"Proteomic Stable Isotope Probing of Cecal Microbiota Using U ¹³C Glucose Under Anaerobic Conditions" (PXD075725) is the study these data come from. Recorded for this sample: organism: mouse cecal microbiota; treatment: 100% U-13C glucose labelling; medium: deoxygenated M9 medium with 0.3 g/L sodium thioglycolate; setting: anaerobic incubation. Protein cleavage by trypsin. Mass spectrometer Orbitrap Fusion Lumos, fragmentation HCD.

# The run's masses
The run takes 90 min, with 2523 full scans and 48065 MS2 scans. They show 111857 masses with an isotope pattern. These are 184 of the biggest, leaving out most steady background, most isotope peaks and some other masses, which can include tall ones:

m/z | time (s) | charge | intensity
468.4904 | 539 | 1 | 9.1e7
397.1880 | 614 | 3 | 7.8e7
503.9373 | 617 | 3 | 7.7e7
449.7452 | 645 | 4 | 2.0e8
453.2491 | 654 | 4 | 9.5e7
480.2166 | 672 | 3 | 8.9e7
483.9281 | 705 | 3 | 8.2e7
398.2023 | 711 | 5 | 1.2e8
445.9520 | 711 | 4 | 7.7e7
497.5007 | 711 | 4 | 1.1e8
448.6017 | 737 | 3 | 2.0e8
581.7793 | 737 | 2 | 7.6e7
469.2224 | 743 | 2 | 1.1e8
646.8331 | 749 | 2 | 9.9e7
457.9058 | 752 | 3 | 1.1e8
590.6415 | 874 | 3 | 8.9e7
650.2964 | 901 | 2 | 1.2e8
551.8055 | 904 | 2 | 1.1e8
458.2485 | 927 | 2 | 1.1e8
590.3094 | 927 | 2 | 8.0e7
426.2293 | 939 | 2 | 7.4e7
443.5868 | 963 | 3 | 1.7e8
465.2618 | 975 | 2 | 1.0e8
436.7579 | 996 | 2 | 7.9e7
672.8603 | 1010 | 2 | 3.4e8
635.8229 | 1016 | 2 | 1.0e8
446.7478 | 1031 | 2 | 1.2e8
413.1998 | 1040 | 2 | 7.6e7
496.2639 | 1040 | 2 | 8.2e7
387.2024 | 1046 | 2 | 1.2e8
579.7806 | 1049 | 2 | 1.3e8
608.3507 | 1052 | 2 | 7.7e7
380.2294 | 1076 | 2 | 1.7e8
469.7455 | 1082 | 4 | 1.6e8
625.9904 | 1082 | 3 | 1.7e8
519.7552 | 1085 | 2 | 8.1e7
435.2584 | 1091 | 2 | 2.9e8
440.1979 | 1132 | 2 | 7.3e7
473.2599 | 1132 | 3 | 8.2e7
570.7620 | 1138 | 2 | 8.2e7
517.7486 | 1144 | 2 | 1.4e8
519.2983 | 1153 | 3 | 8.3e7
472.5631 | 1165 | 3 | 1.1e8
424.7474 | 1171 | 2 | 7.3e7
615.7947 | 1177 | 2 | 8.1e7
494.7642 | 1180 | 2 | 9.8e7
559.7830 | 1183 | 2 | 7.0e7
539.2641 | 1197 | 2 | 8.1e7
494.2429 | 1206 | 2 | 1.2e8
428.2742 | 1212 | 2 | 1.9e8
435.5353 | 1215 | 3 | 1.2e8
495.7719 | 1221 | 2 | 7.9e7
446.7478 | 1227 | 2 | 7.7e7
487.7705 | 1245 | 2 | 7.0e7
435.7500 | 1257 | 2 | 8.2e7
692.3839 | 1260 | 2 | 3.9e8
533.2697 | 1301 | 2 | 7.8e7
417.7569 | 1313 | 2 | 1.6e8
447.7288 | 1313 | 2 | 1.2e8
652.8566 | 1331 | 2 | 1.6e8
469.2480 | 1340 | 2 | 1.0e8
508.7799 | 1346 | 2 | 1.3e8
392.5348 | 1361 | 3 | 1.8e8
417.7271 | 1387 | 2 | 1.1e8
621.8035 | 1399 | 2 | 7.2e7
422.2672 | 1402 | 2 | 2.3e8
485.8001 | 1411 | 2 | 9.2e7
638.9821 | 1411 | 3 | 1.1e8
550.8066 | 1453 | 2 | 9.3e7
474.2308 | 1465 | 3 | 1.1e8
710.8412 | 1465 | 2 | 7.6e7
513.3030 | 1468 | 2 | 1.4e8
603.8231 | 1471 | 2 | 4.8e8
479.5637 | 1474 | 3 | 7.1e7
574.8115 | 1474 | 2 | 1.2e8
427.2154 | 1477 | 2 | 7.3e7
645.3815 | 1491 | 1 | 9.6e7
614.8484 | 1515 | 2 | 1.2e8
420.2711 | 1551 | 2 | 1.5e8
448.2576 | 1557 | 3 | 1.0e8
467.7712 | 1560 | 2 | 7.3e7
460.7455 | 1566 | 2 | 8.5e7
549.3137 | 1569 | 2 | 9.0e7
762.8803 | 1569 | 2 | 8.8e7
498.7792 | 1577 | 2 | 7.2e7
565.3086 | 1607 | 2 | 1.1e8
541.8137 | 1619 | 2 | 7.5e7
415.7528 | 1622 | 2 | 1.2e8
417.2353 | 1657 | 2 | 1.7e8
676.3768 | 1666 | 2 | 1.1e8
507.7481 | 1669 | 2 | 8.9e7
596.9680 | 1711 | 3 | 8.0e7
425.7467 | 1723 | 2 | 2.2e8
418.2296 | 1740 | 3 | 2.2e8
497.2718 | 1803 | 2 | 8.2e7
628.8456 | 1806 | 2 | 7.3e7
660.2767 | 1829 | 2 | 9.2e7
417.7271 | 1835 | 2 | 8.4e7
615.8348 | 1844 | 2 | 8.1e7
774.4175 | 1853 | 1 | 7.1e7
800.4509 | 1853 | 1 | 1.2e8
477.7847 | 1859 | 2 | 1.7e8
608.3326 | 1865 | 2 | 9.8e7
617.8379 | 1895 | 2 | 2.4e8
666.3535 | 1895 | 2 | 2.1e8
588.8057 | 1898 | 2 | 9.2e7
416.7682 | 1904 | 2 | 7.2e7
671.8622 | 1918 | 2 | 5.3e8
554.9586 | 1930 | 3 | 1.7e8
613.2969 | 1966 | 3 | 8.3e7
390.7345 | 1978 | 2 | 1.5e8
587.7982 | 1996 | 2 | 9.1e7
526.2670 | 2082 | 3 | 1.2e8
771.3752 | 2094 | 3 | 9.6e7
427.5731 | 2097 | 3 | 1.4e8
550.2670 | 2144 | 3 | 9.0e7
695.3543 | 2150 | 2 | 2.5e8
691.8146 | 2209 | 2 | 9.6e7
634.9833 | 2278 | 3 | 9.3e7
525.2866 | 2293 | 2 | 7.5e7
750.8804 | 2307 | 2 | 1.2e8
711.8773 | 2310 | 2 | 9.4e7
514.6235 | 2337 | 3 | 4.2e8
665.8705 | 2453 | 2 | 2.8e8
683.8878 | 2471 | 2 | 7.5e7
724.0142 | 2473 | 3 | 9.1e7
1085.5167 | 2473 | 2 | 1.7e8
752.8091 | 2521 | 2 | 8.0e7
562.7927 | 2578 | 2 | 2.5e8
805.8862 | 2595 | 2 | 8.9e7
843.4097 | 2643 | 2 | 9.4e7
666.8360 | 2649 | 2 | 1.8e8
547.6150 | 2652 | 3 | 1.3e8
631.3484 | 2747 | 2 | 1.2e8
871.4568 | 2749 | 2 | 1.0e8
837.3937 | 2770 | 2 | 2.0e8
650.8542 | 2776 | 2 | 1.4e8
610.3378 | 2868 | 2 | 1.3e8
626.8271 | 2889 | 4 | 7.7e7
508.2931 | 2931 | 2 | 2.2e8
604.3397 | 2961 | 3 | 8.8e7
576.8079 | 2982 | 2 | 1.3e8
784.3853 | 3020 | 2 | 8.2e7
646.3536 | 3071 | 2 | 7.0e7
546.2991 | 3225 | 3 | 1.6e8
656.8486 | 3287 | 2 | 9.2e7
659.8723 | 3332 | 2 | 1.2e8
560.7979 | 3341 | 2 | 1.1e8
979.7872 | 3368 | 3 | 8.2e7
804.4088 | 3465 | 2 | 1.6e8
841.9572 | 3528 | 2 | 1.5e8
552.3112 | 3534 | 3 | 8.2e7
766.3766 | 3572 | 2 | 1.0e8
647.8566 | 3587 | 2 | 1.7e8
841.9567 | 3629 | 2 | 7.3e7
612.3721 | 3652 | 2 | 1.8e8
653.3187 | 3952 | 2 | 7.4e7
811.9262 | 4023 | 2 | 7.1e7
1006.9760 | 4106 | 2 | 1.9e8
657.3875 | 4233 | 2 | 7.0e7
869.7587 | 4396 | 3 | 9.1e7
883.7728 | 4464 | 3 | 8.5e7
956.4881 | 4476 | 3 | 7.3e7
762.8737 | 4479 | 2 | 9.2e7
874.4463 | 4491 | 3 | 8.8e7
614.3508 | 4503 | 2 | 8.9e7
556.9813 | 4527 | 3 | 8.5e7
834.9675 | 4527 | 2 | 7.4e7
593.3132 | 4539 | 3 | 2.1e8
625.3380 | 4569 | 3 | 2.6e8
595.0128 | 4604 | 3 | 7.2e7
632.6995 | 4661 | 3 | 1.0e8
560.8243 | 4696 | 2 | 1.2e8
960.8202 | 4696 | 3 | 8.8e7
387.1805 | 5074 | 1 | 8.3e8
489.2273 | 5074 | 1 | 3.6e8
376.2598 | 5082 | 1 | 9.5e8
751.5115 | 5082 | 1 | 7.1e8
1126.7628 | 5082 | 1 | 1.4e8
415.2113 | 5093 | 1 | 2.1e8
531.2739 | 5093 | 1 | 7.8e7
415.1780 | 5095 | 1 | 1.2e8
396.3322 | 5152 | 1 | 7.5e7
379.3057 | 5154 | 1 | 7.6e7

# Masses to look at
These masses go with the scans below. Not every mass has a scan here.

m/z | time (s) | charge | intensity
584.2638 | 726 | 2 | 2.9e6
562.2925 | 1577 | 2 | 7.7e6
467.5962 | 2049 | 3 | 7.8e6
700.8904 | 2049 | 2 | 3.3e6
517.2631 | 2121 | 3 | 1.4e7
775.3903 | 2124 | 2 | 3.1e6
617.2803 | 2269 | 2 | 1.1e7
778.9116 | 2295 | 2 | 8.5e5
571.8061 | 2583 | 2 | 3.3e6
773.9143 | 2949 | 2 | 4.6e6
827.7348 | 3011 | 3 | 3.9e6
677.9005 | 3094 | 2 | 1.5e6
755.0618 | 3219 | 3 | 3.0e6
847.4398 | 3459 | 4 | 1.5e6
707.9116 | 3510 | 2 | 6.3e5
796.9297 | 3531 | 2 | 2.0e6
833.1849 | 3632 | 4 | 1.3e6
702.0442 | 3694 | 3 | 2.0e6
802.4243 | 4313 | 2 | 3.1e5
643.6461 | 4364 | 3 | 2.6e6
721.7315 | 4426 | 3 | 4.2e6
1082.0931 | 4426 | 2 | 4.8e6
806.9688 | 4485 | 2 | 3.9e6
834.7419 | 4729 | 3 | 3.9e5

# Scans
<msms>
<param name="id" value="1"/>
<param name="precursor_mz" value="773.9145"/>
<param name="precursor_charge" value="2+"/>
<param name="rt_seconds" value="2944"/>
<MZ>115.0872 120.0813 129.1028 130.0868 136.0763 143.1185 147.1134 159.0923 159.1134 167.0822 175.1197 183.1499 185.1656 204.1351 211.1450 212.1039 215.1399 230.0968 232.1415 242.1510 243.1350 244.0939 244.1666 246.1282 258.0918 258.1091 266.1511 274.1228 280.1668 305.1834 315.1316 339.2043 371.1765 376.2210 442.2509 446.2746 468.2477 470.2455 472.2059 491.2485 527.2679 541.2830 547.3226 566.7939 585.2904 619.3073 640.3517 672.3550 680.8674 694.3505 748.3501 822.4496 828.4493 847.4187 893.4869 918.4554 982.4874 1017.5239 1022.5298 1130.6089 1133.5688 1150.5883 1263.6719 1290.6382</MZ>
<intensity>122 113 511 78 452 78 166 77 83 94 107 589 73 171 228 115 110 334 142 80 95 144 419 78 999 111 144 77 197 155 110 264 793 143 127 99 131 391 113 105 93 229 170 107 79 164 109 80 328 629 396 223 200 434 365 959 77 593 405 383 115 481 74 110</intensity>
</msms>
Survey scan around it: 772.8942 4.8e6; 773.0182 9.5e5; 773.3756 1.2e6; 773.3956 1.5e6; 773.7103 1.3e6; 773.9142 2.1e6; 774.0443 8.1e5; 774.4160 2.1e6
Assignments: F immonium at 120.0813, a2 at 159.1134, y1 at 175.1197, y2 at 232.1415, b3-H2O at 266.1511, internal-PIQ at 339.2043, y4 at 446.2746, internal-PIQE at 468.2477, y5 at 547.3226, y10-H2O++ at 566.7939, y12-NH3++ at 672.3550, y12++ at 680.8674, y7 at 822.4496, y8 at 893.4869, y9 at 1022.5298, y10-NH3 at 1133.5688, y10 at 1150.5883, y11 at 1263.6719
Peptide candidates: {"VSPIQEAQFTTLGR": "confident, 99%"}
Likely also present: GVPC(+57.02)LVAVEQDATGK/2 at m/z 772.39, with y1 at 147.1134, y2 at 204.1351, y3 at 305.1834, y4 at 376.2210, y5 at 491.2485, b5 at 527.2679, y6 at 619.3073, y7 at 748.3501, y8 at 847.4187, y9 at 918.4554, y10 at 1017.5239, y11 at 1130.6089, y12 at 1290.6382

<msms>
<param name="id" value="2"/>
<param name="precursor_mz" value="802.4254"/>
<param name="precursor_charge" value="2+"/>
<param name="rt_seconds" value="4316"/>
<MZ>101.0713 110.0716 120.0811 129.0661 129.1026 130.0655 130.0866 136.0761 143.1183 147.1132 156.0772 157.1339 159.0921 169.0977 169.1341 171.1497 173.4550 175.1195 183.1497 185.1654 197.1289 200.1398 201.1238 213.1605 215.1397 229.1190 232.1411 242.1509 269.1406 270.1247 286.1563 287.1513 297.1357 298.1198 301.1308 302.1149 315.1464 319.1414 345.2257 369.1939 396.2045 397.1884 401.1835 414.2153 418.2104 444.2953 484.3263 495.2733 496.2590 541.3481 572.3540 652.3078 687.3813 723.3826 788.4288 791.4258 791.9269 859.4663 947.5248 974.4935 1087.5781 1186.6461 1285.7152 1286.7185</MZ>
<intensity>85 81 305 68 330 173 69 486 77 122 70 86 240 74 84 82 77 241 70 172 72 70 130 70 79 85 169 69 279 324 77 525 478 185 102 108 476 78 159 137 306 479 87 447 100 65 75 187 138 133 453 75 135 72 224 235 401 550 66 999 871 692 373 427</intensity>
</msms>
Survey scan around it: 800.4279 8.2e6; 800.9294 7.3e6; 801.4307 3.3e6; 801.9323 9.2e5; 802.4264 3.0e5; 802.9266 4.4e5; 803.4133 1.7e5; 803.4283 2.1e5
Assignments: Q immonium at 101.0713, W immonium at 159.0921, y1 at 175.1195, internal-VI-CO at 185.1654, internal-ID-CO at 201.1238, internal-VI at 213.1605, internal-ID at 229.1190, y2 at 232.1411, internal-WV at 286.1563, b2-H2O at 298.1198, y3 at 345.2257, b3-H2O at 397.1884, y4 at 444.2953, b4-H2O at 496.2590, y5 at 572.3540, y6 at 687.3813, y7 at 788.4288, y8 at 859.4663, y9 at 974.4935, y10 at 1087.5781, y11 at 1186.6461, y12 at 1285.7152, y12 isotope at 1286.7185
Peptide candidates: {"EWVVIDATDQVLGR with an M+3 precursor": "confident, 99%"}

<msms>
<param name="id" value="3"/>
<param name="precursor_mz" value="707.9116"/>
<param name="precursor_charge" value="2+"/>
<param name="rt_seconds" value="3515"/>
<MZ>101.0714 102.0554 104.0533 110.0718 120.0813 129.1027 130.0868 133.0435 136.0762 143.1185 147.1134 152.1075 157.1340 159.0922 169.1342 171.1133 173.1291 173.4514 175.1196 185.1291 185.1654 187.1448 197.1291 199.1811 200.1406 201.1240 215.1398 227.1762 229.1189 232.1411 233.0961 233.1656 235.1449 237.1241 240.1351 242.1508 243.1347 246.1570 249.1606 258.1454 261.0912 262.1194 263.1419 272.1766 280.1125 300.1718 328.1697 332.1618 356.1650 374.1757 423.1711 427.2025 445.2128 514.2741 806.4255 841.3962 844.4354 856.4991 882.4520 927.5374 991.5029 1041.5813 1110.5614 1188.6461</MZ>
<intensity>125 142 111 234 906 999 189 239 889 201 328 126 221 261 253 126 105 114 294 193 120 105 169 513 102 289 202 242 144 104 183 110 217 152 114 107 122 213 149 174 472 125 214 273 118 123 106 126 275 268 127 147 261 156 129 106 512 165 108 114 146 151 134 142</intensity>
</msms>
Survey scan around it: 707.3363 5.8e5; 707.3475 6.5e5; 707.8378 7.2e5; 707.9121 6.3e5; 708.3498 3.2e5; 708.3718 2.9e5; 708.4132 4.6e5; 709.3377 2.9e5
Assignments: Q immonium at 101.0714, F immonium at 120.0813, y1 at 175.1196, a2 at 199.1811, b2 at 227.1762, y2 at 246.1570, y3-NH3 at 300.1718, y8 at 856.4991, y9 at 927.5374, y10 at 1041.5813, y11 at 1188.6461
Peptide candidates: {"LIFNANQALLAAR": "probable, 90%"}

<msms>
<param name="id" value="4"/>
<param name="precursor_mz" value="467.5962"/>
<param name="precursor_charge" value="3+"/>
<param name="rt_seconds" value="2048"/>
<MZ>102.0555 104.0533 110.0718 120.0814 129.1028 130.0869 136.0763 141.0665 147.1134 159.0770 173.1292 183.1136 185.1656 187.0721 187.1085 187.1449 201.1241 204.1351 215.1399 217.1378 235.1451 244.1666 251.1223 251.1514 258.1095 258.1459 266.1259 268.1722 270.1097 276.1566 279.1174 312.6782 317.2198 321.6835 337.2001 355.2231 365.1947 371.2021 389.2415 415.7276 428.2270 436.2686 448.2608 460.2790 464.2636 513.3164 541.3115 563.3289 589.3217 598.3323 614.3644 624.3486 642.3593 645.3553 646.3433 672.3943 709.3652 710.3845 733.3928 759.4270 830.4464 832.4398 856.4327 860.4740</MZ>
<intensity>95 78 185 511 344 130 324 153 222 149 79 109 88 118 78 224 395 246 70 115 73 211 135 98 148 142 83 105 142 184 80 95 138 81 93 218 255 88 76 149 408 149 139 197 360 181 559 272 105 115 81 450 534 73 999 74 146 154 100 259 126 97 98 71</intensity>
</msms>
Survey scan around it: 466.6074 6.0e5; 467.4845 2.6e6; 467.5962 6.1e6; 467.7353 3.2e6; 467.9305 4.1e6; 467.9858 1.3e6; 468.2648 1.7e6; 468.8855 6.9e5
Assignments: E immonium at 102.0555, y1-H2O at 129.1028, y1-NH3 at 130.0869, y1 at 147.1134, internal-GEA at 258.1095, y2-H2O at 258.1459, y2 at 276.1566, b6-H2O++ at 312.6782, b6++ at 321.6835, b3 at 371.2021, y3 at 389.2415, b4 at 428.2270, y4 at 460.2790, a5 at 513.3164, b5 at 541.3115, y5 at 589.3217, a6 at 614.3644, b6-H2O at 624.3486, b6 at 642.3593, y6 at 646.3433, y7 at 759.4270, y8 at 860.4740
Peptide candidates: {"RVDGLTLGEAIEK": "confident, 99%"}

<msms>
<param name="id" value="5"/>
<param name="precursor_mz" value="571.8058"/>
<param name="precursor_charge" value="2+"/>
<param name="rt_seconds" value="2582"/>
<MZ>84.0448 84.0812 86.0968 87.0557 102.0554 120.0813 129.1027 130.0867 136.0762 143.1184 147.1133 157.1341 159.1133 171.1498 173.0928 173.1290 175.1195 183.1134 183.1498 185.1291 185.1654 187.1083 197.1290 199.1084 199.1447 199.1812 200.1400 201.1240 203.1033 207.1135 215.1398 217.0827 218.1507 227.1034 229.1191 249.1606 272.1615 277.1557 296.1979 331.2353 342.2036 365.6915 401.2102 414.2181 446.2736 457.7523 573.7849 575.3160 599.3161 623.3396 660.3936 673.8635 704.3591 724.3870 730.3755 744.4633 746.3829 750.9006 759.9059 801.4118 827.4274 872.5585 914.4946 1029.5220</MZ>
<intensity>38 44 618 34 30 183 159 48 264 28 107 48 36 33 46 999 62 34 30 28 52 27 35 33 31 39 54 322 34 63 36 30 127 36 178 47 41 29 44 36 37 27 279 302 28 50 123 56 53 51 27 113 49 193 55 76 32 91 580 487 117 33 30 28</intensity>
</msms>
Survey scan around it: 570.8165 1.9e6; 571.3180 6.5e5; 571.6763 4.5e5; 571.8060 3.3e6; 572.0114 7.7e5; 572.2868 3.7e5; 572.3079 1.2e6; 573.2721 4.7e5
Assignments: E-H2O immonium at 84.0448, L/I immonium at 86.0968, E immonium at 102.0554, y1 at 175.1195, a2 at 201.1240, b2 at 229.1191, internal-LAS at 272.1615, b3 at 342.2036, y7++ at 401.2102, y4 at 446.2736, y8++ at 457.7523, y5 at 575.3160, y6 at 704.3591, y7 at 801.4118, y8 at 914.4946, y9 at 1029.5220
Peptide candidates: {"IDIPEELASR": "confident, 99%"}

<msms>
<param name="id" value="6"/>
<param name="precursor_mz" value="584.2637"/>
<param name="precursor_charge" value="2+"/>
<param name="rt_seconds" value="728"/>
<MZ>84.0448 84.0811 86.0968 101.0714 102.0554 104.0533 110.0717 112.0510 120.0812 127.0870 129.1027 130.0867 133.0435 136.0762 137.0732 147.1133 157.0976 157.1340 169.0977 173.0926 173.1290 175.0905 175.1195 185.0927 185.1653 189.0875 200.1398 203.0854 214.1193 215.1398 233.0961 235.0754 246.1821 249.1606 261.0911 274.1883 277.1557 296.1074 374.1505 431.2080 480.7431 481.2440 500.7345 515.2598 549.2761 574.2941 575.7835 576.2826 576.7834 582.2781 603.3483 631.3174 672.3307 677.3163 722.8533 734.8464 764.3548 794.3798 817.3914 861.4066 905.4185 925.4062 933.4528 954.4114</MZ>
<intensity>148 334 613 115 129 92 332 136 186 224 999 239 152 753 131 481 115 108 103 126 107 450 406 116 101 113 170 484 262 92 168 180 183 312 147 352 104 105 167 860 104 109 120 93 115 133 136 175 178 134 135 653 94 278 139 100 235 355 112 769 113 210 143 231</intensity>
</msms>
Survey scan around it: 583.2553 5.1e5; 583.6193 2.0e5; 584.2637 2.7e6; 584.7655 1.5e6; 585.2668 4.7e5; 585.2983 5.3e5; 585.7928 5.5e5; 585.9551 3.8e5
Assignments: C(cam) immonium at 133.0435, Y immonium at 136.0762, y1 at 175.1195, b2 at 214.1193, y2 at 274.1883, b3 at 374.1505, y5 at 574.2941, y6 at 631.3174, y7 at 794.3798, y8 at 954.4114
Peptide candidates: {"VNC(+57.02)YGANDVR": "confident, 99%"}

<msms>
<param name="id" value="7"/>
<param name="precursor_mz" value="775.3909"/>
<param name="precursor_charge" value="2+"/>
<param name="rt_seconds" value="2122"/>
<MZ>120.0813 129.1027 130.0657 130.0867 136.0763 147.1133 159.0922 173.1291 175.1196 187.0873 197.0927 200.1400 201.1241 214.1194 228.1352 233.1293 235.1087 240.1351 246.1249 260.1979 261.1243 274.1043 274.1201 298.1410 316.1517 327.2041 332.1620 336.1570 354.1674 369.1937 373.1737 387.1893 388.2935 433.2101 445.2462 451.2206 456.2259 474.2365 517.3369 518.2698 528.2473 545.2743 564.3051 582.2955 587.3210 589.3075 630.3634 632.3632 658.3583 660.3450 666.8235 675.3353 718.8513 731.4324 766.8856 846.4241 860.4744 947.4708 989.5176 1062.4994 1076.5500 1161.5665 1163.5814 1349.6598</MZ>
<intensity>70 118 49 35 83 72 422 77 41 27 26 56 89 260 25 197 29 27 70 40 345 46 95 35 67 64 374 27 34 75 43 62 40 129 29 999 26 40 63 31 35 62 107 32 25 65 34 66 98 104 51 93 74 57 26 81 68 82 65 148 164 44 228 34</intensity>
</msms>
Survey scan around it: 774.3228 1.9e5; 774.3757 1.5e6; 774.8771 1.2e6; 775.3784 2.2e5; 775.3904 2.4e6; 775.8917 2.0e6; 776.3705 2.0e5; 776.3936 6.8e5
Assignments: y1-H2O at 129.1027, y1-NH3 at 130.0867, y1 at 147.1133, W immonium at 159.0922, a2 at 173.1291, b2 at 201.1241, y2 at 260.1979, b3-H2O at 369.1937, internal-DEK at 373.1737, y3 at 388.2935, b4-H2O at 456.2259, b4 at 474.2365, y4 at 517.3369, y10++ at 582.2955, y5 at 632.3632, y11-NH3++ at 666.8235, y11++ at 675.3353, y12++ at 718.8513, y6 at 731.4324, p-NH3++ at 766.8856, y7 at 860.4744, y8 at 989.5176, y9 at 1076.5500, y10 at 1163.5814, y11 at 1349.6598
Peptide candidates: {"LSWSSEEVDEKLK": "confident, 99%"}

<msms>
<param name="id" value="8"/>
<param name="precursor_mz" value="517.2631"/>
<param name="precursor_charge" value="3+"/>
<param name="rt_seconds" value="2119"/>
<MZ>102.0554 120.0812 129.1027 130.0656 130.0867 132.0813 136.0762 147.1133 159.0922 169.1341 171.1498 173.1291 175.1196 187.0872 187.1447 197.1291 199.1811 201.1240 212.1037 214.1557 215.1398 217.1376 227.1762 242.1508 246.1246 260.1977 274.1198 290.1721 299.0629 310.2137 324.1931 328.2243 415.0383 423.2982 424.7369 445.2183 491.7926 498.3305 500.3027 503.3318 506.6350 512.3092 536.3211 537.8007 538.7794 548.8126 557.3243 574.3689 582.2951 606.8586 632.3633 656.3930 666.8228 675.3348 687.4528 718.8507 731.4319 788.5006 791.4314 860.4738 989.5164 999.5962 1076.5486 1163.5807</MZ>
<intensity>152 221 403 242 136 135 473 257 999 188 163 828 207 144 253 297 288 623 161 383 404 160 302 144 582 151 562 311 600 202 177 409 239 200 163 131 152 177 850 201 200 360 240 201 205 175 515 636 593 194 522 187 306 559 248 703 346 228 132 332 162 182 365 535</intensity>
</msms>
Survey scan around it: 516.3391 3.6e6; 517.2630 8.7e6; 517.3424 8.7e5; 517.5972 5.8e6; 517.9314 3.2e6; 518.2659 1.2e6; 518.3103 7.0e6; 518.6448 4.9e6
Same neutral mass as scan 7, at another charge and at about the same time. Recurring here: that scan's y6, y7, y8, y9, y10, y10++, y11++ and y12++.
Assignments: E immonium at 102.0554, y1-H2O at 129.1027, y1-NH3 at 130.0867, y1 at 147.1133, W immonium at 159.0922, a2 at 173.1291, b2 at 201.1240, internal-SW-CO at 246.1246, y2 at 260.1977, internal-SW at 274.1198, y9++ at 538.7794, y10++ at 582.2951, y5 at 632.3633, y11-NH3++ at 666.8228, y11++ at 675.3348, y12++ at 718.8507, y6 at 731.4319, y7 at 860.4738, y8 at 989.5164, y9 at 1076.5486, y10 at 1163.5807
Peptide candidates: {"LSWSSEEVDEKLK": "confident, 99%"}

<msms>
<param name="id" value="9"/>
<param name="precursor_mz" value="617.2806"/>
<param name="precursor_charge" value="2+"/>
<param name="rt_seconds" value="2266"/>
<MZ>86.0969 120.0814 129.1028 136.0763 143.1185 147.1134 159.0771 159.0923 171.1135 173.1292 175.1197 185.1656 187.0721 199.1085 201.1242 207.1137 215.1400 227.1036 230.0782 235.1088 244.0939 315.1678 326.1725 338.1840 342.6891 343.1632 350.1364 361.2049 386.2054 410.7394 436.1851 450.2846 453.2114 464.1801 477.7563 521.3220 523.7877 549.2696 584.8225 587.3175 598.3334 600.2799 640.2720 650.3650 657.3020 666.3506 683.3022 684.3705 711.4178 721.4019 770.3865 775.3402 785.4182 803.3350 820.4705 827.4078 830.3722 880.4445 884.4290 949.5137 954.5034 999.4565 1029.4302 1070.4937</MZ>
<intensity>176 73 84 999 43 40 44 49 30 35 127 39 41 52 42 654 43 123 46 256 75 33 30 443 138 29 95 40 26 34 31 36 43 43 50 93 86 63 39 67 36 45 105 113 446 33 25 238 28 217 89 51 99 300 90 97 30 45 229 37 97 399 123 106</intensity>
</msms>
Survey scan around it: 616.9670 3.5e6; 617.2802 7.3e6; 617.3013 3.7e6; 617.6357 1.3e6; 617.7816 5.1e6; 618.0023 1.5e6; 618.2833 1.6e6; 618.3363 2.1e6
Assignments: L/I immonium at 86.0969, F immonium at 120.0814, Y immonium at 136.0763, internal-GI-CO at 143.1185, internal-AD-CO at 159.0771, internal-GI at 171.1135, y1 at 175.1197, internal-AD at 187.0721, a2 at 207.1137, internal-DGG at 230.0782, b2 at 235.1088, internal-ADG at 244.0939, y2 at 338.1840, internal-DGGI at 343.1632, b3 at 350.1364, y3-NH3 at 436.1851, y3 at 453.2114, b5 at 464.1801, y4 at 600.2799, y5-NH3 at 640.2720, y5 at 657.3020, y6 at 770.3865, y7 at 827.4078, y8 at 884.4290, y9 at 999.4565, y10 at 1070.4937
Peptide candidates: {"YADGGIGFDYR": "confident, 99%"}

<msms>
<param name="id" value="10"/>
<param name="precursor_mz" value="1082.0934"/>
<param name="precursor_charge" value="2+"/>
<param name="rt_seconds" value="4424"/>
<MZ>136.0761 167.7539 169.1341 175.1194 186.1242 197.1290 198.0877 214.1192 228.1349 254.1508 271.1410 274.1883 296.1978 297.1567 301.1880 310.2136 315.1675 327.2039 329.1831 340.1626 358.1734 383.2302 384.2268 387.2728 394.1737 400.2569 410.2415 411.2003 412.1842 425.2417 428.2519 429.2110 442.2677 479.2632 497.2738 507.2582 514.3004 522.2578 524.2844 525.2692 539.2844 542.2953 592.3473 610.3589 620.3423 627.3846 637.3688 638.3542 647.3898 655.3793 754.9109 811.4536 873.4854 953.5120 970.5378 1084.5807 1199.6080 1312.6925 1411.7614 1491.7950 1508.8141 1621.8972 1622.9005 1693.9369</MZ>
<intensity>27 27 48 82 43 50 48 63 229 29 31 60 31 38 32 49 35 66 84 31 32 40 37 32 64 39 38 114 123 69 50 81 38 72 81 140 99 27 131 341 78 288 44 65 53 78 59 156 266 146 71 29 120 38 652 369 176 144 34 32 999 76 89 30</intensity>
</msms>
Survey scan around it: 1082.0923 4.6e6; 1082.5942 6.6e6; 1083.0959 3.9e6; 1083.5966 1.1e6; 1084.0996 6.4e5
Assignments: Y immonium at 136.0761, internal-PV-CO at 169.1341, y1 at 175.1194, internal-NV-CO at 186.1242, internal-PV at 197.1290, internal-NV at 214.1192, b2 at 228.1349, internal-NVG at 271.1410, y2 at 274.1883, internal-LPV at 310.2136, internal-VGSA at 315.1675, b3 at 327.2039, internal-GSAL at 329.1831, internal-NVGS at 358.1734, b4 at 384.2268, y3 at 387.2728, internal-PVLD at 425.2417, a6 at 514.3004, b6-H2O at 524.2844, b6-NH3 at 525.2692, internal-PVLDN at 539.2844, b6 at 542.2953, a7 at 627.3846, b7-H2O at 637.3688, b7-NH3 at 638.3542, y5 at 647.3898, b7 at 655.3793, y13++ at 754.9109, y14++ at 811.4536, y7 at 873.4854, y8-NH3 at 953.5120, y8 at 970.5378, y9 at 1084.5807, y10 at 1199.6080, y11 at 1312.6925, y12 at 1411.7614, y13-NH3 at 1491.7950, y13 at 1508.8141, y14 at 1621.8972, y14 isotope at 1622.9005
Peptide candidates: {"INVGSALPVLDNPPEPYIVR": "confident, 99%"}

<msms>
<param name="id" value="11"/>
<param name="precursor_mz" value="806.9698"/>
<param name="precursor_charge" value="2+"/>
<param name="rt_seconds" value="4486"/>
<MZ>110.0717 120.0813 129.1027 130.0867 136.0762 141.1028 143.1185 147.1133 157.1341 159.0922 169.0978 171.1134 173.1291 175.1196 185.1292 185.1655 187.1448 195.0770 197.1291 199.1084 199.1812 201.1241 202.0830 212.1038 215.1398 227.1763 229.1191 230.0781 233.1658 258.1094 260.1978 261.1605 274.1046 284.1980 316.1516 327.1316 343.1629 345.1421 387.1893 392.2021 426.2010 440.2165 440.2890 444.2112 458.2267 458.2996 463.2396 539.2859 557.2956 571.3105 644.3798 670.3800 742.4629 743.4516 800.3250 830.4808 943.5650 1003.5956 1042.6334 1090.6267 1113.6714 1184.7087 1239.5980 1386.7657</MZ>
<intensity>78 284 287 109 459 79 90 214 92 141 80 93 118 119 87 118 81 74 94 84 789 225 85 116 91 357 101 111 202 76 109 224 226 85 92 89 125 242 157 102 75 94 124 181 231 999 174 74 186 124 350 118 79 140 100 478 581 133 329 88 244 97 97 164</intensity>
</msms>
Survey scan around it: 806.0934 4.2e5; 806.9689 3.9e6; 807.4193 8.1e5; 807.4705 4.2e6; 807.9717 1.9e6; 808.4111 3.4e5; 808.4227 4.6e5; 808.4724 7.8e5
Assignments: y1-H2O at 129.1027, y1-NH3 at 130.0867, internal-AV-CO at 143.1185, y1 at 147.1133, W immonium at 159.0922, internal-AV at 171.1134, internal-LS-CO at 173.1291, internal-TI-CO at 187.1448, internal-TI-H2O at 197.1291, internal-PT at 199.1084, a2 at 199.1812, internal-LS at 201.1241, internal-TI at 215.1398, b2 at 227.1763, internal-DAA at 258.1094, y2 at 260.1978, internal-SDA at 274.1046, internal-AVI at 284.1980, internal-LSD at 316.1516, internal-SDAA at 345.1421, internal-LSDA at 387.1893, y4-H2O at 440.2890, y4 at 458.2996, b6 at 571.3105, y5 at 644.3798, b7 at 670.3800, y6 at 743.4516, y7 at 830.4808, y8 at 943.5650, y9 at 1042.6334, y10 at 1113.6714, y11 at 1184.7087, y13 at 1386.7657
Peptide candidates: {"LLSDAAVISVWPTIK": "confident, 99%"}

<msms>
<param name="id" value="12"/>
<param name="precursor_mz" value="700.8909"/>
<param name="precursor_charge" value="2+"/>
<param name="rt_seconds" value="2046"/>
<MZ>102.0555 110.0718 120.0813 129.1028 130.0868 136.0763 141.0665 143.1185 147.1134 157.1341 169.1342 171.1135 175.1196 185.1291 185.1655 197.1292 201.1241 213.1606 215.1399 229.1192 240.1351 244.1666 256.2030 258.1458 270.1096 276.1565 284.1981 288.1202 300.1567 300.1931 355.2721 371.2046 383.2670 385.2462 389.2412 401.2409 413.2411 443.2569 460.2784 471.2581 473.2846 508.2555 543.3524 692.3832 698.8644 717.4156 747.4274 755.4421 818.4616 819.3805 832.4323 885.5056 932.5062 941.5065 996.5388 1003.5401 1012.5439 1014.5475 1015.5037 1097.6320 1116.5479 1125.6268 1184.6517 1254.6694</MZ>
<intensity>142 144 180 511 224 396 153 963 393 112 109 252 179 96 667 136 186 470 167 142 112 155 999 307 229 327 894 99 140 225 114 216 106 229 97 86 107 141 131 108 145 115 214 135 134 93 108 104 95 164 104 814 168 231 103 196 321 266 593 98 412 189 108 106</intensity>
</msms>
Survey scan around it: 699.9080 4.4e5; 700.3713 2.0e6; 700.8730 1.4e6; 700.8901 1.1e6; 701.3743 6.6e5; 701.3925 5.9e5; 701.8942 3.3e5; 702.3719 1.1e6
The same neutral mass as scan 4, at another charge and at about the same time. Shared peaks include scan 4's b3, y1, y2, y3 and y4.
Assignments: E immonium at 102.0555, y1-H2O at 129.1028, y1-NH3 at 130.0868, y1 at 147.1134, y2-H2O at 258.1458, y2 at 276.1565, b3 at 371.2046, y3 at 389.2412, y4-NH3 at 443.2569, y4 at 460.2784, b9++ at 471.2581, p-NH3++ at 692.3832, b7 at 755.4421, b9 at 941.5065, b10 at 1012.5439, a11 at 1097.6320, b11 at 1125.6268, b12 at 1254.6694
Peptide candidates: {"RVDGLTLGEAIEK": "confident, 99%"}

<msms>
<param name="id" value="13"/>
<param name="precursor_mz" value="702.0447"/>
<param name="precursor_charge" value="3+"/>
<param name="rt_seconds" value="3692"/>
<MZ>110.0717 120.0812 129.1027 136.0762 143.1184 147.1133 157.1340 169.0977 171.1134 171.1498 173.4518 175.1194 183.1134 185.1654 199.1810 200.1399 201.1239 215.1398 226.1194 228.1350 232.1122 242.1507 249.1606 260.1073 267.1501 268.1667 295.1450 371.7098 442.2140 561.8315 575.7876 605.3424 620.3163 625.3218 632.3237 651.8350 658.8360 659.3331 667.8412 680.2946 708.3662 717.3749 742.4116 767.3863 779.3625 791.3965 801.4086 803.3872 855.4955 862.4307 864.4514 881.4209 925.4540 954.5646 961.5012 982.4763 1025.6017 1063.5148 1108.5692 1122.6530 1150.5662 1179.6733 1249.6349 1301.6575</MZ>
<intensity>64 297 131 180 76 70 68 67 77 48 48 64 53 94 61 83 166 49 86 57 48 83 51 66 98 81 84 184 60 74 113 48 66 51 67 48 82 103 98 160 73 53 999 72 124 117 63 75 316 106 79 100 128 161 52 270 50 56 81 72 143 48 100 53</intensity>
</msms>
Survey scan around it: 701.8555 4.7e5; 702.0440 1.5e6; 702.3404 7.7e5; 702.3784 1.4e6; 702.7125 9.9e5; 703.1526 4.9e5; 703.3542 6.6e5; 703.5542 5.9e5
Assignments: F immonium at 120.0812, Y immonium at 136.0762, internal-AV-CO at 143.1184, internal-PA at 169.0977, internal-AV at 171.1134, y1 at 175.1194, internal-AGP at 226.1194, internal-PAV at 268.1667, y6++ at 371.7098, y10++ at 561.8315, b11++ at 575.7876, b5 at 620.3163, b12++ at 625.3218, y6 at 742.4116, b6 at 767.3863, y7 at 855.4955, b8 at 925.4540, y8 at 954.5646, b9 at 982.4763, y9 at 1025.6017, y10 at 1122.6530, b11 at 1150.5662, y11 at 1179.6733, b12 at 1249.6349
Peptide candidates: {"SRVYNFSAGPAVLPEEVLR": "confident, 99%"}

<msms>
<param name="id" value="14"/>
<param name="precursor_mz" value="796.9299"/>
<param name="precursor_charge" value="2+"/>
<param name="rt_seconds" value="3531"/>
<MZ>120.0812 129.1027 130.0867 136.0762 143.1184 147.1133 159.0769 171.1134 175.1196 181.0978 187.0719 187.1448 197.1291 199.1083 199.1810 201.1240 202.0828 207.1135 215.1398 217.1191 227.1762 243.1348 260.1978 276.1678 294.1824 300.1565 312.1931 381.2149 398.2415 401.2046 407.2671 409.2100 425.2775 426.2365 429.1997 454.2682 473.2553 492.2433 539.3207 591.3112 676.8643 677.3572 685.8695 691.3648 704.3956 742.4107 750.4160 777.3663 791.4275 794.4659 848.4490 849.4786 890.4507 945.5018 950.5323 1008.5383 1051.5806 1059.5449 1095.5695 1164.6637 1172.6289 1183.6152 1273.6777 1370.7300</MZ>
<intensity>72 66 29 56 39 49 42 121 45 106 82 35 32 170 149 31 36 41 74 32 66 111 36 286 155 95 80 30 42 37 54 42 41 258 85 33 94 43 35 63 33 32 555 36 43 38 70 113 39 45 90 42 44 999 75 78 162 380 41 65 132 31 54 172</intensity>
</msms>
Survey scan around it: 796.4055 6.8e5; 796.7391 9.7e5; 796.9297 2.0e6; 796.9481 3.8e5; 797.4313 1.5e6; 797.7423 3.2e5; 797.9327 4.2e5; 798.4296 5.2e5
Assignments: F immonium at 120.0812, y1-H2O at 129.1027, y1-NH3 at 130.0867, a2 at 143.1184, y1 at 147.1133, b2 at 171.1134, y2 at 294.1824, b3 at 300.1565, b11-NH3++ at 591.3112, y7-H2O at 791.4275, y9 at 1051.5806
Peptide candidates: {"LGEIENKVDSLTFK": "possible, 45%", "LGEEINKVDSLTFK": "unlikely, 20%"}
The peaks leave doubt about the order of one residue pair.

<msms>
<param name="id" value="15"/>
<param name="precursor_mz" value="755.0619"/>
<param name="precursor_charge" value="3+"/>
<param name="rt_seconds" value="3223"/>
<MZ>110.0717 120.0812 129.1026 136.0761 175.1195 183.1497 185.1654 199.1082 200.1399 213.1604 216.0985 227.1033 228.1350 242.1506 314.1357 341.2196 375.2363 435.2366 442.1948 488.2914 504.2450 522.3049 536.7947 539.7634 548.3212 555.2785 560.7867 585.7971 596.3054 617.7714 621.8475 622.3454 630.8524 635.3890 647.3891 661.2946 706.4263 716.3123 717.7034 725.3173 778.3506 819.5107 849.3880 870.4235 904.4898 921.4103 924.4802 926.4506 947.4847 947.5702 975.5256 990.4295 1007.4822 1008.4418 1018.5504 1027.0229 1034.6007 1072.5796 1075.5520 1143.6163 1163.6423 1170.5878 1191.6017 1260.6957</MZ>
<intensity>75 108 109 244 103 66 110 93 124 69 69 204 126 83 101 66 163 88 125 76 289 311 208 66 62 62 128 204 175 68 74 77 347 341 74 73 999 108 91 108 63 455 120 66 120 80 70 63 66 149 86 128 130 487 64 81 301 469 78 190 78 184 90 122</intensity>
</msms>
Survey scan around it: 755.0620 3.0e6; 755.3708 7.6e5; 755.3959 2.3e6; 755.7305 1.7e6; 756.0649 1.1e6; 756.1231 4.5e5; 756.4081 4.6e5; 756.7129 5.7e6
Assignments: H immonium at 110.0717, Y immonium at 136.0761, y1 at 175.1195, a2 at 183.1497, y3 at 435.2366, b9++ at 504.2450, y10++ at 536.7947, y4 at 548.3212, b10++ at 560.7867, b11++ at 596.3054, y5 at 647.3891, b8 at 870.4235, y8 at 904.4898, y9 at 975.5256, b9 at 1007.4822, y19++ at 1027.0229, y10 at 1072.5796, y20++ at 1075.5520, y11 at 1143.6163, b11 at 1191.6017
Peptide candidates: {"LPDNITTDHIAPAGAEVLPYR": "confident, 99%"}

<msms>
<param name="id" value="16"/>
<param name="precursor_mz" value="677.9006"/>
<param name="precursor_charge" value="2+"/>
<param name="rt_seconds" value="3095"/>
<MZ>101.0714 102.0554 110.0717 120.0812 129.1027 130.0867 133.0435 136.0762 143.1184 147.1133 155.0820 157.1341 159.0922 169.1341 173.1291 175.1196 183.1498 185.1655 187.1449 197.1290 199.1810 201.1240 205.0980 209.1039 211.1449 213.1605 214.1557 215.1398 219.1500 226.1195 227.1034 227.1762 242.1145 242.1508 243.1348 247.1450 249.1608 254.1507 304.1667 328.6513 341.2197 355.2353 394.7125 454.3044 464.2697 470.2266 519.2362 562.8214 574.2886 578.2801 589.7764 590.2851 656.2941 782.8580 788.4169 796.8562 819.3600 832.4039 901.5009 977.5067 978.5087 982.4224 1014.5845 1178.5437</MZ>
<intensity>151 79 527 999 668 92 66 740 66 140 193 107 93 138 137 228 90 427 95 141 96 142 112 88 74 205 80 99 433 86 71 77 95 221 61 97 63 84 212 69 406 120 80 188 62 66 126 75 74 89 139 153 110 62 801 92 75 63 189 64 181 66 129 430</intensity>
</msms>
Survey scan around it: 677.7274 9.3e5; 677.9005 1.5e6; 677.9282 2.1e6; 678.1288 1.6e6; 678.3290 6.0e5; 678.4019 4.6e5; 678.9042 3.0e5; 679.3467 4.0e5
Assignments: Q immonium at 101.0714, y1-H2O at 129.1027, y1-NH3 at 130.0867, y1 at 147.1133, a2 at 185.1655, b2 at 213.1605, b3 at 341.2197, internal-IQL at 355.2353, y7++ at 394.7125, b4 at 454.3044, y10-H2O++ at 562.8214, y5 at 578.2801, y7 at 788.4169, y8 at 901.5009, y9 at 1014.5845
Peptide candidates: {"VIQLLPINDTTK": "confident, 99%"}
Likely also present: VFGVIPGVTDKDYYTNSNHVPVYYHC(+57.02)SPR/5 at m/z 677.73, with y1 at 175.1196, b2 at 247.1450, b3 at 304.1667, y4 at 519.2362, y5 at 656.2941, y6 at 819.3600, y7 at 982.4224, y9 at 1178.5437

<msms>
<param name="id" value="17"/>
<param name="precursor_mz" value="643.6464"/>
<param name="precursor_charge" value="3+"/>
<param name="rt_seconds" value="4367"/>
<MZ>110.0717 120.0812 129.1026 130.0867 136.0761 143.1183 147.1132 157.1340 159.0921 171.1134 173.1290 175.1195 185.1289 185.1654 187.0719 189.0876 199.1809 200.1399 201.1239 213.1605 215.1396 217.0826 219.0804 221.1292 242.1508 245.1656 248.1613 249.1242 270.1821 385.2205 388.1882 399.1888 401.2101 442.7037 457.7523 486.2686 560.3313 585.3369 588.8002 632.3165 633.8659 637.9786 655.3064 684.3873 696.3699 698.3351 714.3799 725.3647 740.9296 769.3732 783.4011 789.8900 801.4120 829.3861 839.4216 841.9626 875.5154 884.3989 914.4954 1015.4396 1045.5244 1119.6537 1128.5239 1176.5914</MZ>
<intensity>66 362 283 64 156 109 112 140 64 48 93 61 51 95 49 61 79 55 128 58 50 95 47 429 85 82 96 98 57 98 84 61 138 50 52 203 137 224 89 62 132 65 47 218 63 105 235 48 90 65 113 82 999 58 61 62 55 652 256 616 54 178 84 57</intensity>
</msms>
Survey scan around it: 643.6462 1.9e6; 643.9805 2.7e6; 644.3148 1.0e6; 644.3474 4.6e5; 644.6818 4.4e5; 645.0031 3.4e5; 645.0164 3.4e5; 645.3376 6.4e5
Assignments: H immonium at 110.0717, F immonium at 120.0812, y1-H2O at 129.1026, y1-NH3 at 130.0867, y1 at 147.1132, internal-LS-CO at 173.1290, internal-AD at 187.0719, internal-SE-CO at 189.0876, internal-LS at 201.1239, internal-SE at 217.0826, internal-SM at 219.0804, y2 at 248.1613, y3 at 385.2205, y7++ at 401.2101, b8++ at 442.7037, y8++ at 457.7523, y4 at 486.2686, y5 at 585.3369, p-NH3+++ at 637.9786, y6-H2O at 696.3699, b6 at 698.3351, y6 at 714.3799, b7 at 769.3732, y7-H2O at 783.4011, y7 at 801.4120, b8 at 884.3989, y8 at 914.4954, b9 at 1015.4396, b10 at 1128.5239
Peptide candidates: {"KGFFSMADMLSEVTHTK": "confident, 99%"}

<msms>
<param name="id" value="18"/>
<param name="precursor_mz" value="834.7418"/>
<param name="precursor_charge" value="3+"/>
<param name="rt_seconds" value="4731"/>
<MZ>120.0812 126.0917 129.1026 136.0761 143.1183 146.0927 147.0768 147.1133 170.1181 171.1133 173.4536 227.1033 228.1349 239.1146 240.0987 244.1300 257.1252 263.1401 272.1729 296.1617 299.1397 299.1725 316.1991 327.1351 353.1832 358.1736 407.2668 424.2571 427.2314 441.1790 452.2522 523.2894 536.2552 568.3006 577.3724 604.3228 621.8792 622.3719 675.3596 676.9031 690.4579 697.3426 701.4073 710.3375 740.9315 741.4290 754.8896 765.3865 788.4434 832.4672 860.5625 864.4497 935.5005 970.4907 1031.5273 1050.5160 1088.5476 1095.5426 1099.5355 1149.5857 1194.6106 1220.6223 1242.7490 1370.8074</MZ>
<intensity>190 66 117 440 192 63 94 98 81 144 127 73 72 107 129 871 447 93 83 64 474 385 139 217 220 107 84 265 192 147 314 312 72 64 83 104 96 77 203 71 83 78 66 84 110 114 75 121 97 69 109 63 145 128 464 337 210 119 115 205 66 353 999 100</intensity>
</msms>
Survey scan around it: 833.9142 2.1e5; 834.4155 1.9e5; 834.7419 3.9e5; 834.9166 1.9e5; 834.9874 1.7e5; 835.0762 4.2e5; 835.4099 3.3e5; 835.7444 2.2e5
Assignments: F immonium at 120.0812, Y immonium at 136.0761, y2 at 272.1729, a2 at 299.1397, internal-IAN at 299.1725, b2 at 327.1351, b3 at 441.1790, y5 at 604.3228, y6 at 675.3596, y13++ at 754.8896, y7 at 788.4434, y18++ at 1031.5273, y19++ at 1088.5476, y9 at 1095.5426, y10 at 1194.6106
Peptide candidates: {"YYNPEDLVGKEVC(+57.02)FIANFAPR": "confident, 99%"}

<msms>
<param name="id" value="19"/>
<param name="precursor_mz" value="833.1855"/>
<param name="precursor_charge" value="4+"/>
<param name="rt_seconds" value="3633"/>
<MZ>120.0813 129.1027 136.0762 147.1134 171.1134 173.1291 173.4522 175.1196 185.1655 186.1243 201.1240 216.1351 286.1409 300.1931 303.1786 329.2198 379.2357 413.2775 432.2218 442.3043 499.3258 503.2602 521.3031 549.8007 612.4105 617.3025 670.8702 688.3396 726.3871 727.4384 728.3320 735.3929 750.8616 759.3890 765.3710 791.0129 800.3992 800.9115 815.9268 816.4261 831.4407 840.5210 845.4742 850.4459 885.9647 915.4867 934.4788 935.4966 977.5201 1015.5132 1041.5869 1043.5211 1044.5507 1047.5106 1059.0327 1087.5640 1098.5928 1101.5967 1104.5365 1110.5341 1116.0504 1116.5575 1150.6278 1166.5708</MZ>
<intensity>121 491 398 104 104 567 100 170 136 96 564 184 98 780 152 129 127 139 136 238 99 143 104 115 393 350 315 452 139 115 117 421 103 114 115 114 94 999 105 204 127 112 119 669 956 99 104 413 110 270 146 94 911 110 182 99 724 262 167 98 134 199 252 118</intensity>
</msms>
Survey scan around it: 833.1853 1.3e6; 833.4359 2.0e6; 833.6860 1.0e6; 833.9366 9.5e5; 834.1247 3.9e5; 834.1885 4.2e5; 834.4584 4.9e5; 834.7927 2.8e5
Assignments: y1 at 175.1196, b2 at 216.1351, y3 at 303.1786, b3 at 329.2198, y4 at 432.2218, b4 at 442.3043, b5 at 499.3258, b6 at 612.4105, y13++ at 670.8702, b7 at 727.4384, y7-NH3 at 728.3320, b8 at 840.5210, y20++ at 1015.5132, y21++ at 1059.0327, y22++ at 1116.0504, y22++ isotope at 1116.5575, y23++ at 1166.5708
Peptide candidates: {"SKIIGIDLGTTNSCVAVMEGGKPTVIANQEGAR": "probable, 90%"}

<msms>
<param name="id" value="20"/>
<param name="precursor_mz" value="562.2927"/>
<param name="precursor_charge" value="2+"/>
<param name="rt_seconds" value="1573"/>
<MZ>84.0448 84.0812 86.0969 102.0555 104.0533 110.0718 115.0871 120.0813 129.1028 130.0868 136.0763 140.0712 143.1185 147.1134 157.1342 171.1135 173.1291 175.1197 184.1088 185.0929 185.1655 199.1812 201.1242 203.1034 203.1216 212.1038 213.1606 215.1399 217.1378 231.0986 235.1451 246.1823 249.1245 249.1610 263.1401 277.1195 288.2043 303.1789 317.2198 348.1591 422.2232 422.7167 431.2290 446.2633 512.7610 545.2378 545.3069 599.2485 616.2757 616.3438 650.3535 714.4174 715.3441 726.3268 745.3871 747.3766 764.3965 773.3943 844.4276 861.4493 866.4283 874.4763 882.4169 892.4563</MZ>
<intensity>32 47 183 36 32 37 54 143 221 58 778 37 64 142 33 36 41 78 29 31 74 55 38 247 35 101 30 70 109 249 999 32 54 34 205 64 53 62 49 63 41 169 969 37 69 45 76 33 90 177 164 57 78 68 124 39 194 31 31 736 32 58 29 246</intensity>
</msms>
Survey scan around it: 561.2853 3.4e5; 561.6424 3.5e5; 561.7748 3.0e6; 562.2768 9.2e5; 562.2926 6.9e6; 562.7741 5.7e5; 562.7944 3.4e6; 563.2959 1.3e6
Assignments: E-H2O immonium at 84.0448, K-NH3 immonium at 84.0812, E immonium at 102.0555, F immonium at 120.0813, y1-H2O at 129.1028, y1-NH3 at 130.0868, Y immonium at 136.0763, internal-AV-CO at 143.1185, y1 at 147.1134, internal-AV at 171.1135, internal-PN-CO at 184.1088, internal-PN at 212.1038, a2 at 235.1451, y2 at 246.1823, internal-FE-CO at 249.1245, b2 at 263.1401, internal-FE at 277.1195, y3 at 317.2198, internal-FEA at 348.1591, y8-H2O++ at 422.2232, y8-NH3++ at 422.7167, y8++ at 431.2290, y4 at 446.2633, y9++ at 512.7610, internal-PNGFE at 545.2378, internal-PNGFEA at 616.2757, y6 at 650.3535, y7-NH3 at 747.3766, y7 at 764.3965, y8-NH3 at 844.4276, y8 at 861.4493
Peptide candidates: {"VYPNGFEAVK": "confident, 99%"}

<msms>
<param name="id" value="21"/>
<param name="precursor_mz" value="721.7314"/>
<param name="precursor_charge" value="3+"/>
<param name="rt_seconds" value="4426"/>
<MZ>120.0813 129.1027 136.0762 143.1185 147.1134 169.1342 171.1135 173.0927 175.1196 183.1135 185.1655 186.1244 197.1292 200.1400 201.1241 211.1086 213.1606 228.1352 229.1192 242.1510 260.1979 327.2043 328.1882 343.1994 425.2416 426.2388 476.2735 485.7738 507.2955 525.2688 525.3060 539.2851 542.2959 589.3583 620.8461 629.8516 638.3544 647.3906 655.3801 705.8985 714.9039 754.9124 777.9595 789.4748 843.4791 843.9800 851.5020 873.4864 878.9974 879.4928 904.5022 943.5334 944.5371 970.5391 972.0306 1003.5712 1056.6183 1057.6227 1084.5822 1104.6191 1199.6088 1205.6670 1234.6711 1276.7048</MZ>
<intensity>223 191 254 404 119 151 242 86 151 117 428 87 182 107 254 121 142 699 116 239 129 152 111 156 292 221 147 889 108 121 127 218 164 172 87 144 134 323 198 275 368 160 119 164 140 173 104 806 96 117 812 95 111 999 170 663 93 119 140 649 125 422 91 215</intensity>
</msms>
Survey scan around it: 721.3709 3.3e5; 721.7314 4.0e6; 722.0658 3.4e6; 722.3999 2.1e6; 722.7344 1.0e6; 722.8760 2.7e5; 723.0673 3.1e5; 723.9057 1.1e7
Same neutral mass as scan 10, at another charge and at about the same time. The peaks in common include that scan's b7, y1, y5, y7, y8, y9, y10 and y13++.
Assignments: Y immonium at 136.0762, y1 at 175.1196, a2 at 200.1400, b2-NH3 at 211.1086, b2 at 228.1352, b3 at 327.2043, internal-VLD at 328.1882, internal-PVLD at 425.2416, y8++ at 485.7738, b6-NH3 at 525.2688, internal-PVLDN at 539.2851, b6 at 542.2959, b7-NH3 at 638.3544, y5 at 647.3906, b7 at 655.3801, y13++ at 754.9124, b9 at 851.5020, y7 at 873.4864, y8 at 970.5391, y9 at 1084.5822, y10 at 1199.6088
Peptide candidates: {"INVGSALPVLDNPPEPYIVR": "confident, 99%"}

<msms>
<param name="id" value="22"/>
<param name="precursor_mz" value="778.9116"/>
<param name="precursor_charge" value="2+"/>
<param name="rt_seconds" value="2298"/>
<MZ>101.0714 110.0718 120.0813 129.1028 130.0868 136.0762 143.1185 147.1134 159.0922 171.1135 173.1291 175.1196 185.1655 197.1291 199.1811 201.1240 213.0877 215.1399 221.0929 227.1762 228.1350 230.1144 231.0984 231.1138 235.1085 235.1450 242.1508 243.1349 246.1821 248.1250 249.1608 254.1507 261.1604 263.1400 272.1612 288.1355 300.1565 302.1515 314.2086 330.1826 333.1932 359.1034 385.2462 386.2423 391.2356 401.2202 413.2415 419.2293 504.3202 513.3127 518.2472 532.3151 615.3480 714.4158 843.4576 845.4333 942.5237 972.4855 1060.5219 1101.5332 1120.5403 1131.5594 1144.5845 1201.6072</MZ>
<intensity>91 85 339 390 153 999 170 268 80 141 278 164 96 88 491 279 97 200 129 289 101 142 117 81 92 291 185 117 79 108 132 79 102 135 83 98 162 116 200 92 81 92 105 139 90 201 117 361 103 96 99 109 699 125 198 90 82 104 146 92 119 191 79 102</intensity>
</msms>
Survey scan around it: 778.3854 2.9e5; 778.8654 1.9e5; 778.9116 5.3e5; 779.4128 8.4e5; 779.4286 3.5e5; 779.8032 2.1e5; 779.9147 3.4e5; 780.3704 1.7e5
Assignments: H immonium at 110.0718, y1-H2O at 129.1028, y1-NH3 at 130.0868, y1 at 147.1134, a2 at 199.1811, b2 at 227.1762, a4 at 385.2462, b4 at 413.2415, y9 at 1144.5845, y10 at 1201.6072
Peptide candidates: {"LLEGLKMMDLEHK": "possible, 50%"}

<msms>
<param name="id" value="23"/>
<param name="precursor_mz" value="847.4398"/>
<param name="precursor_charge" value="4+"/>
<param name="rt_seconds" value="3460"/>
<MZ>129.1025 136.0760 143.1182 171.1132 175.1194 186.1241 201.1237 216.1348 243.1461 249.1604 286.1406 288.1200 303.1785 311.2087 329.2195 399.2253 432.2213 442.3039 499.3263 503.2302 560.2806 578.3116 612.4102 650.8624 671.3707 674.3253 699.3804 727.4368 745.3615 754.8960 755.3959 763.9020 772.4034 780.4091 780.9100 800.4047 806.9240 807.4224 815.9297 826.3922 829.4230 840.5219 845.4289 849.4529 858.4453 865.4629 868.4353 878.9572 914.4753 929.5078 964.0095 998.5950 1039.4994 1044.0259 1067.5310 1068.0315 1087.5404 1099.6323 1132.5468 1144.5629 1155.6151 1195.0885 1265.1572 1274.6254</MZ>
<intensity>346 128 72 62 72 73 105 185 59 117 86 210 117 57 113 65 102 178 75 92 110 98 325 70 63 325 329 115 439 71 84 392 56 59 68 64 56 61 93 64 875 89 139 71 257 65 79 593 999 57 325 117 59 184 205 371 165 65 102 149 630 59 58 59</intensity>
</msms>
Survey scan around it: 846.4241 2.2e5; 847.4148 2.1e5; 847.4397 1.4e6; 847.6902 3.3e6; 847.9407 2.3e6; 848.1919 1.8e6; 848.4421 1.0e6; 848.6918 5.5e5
Against scan 19, this peptide measures about 57.02 Da heavier. Recurring here: that scan's b4, b5, b6, b7, b8, y1, y3 and y4. Moved by the same mass, divided by the ion's charge: scan 19's y13++ to 699.3804 (y14++ here), y20++ to 1044.0259, y21++ to 1087.5404, y22++ to 1144.5629, y23++ to 1195.0885.
Assignments: internal-IG-CO at 143.1182, internal-IG at 171.1132, y1 at 175.1194, internal-GK at 186.1241, internal-TV at 201.1237, b2 at 216.1348, internal-GGK at 243.1461, internal-GID at 286.1406, y3 at 303.1785, b3-H2O at 311.2087, b3 at 329.2195, internal-IGID at 399.2253, y4 at 432.2213, b4 at 442.3039, b5 at 499.3263, y5 at 560.2806, y11++ at 578.3116, b6 at 612.4102, b13++ at 650.8624, y6 at 674.3253, y14++ at 699.3804, b7 at 727.4368, y7 at 745.3615, y15-H2O++ at 754.8960, y15-NH3++ at 755.3959, y15++ at 763.9020, b15++ at 780.4091, b15++ isotope at 780.9100, b16-H2O++ at 806.9240, b16-NH3++ at 807.4224, b16++ at 815.9297, y16++ at 829.4230, b8 at 840.5219, y8 at 858.4453, b17++ at 865.4629, y17++ at 878.9572, y18++ at 914.4753, y19++ at 964.0095, b10 at 998.5950, y20++ at 1044.0259, y21++ at 1087.5404, b11 at 1099.6323, y22++ at 1144.5629, y11 at 1155.6151, y23++ at 1195.0885, b25++ at 1265.1572
Peptide candidates: {"SKIIGIDLGTTNSC(+57.02)VAVMEGGKPTVIANQEGAR": "confident, 99%"}

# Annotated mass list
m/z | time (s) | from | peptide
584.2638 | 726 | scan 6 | VNC(+57.02)YGANDVR
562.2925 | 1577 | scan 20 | VYPNGFEAVK
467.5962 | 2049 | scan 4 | RVDGLTLGEAIEK
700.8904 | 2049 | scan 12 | RVDGLTLGEAIEK
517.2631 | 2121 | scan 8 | LSWSSEEVDEKLK
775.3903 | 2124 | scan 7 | LSWSSEEVDEKLK
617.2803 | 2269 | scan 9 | YADGGIGFDYR
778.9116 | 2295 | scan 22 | LLEGLKMMDLEHK (uncertain)
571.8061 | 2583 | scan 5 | IDIPEELASR
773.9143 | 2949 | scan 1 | VSPIQEAQFTTLGR
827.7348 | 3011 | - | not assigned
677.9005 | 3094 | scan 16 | VIQLLPINDTTK
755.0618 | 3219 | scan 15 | LPDNITTDHIAPAGAEVLPYR
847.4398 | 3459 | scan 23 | SKIIGIDLGTTNSC(+57.02)VAVMEGGKPTVIANQEGAR
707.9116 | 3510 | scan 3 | LIFNANQALLAAR
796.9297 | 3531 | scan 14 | LGEIENKVDSLTFK (only a guess)
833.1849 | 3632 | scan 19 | SKIIGIDLGTTNSCVAVMEGGKPTVIANQEGAR
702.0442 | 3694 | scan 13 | SRVYNFSAGPAVLPEEVLR
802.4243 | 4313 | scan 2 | EWVVIDATDQVLGR with an M+3 precursor
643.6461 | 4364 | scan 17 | KGFFSMADMLSEVTHTK
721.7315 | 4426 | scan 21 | INVGSALPVLDNPPEPYIVR
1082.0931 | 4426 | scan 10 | INVGSALPVLDNPPEPYIVR
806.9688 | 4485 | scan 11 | LLSDAAVISVWPTIK
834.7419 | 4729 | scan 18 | YYNPEDLVGKEVC(+57.02)FIANFAPR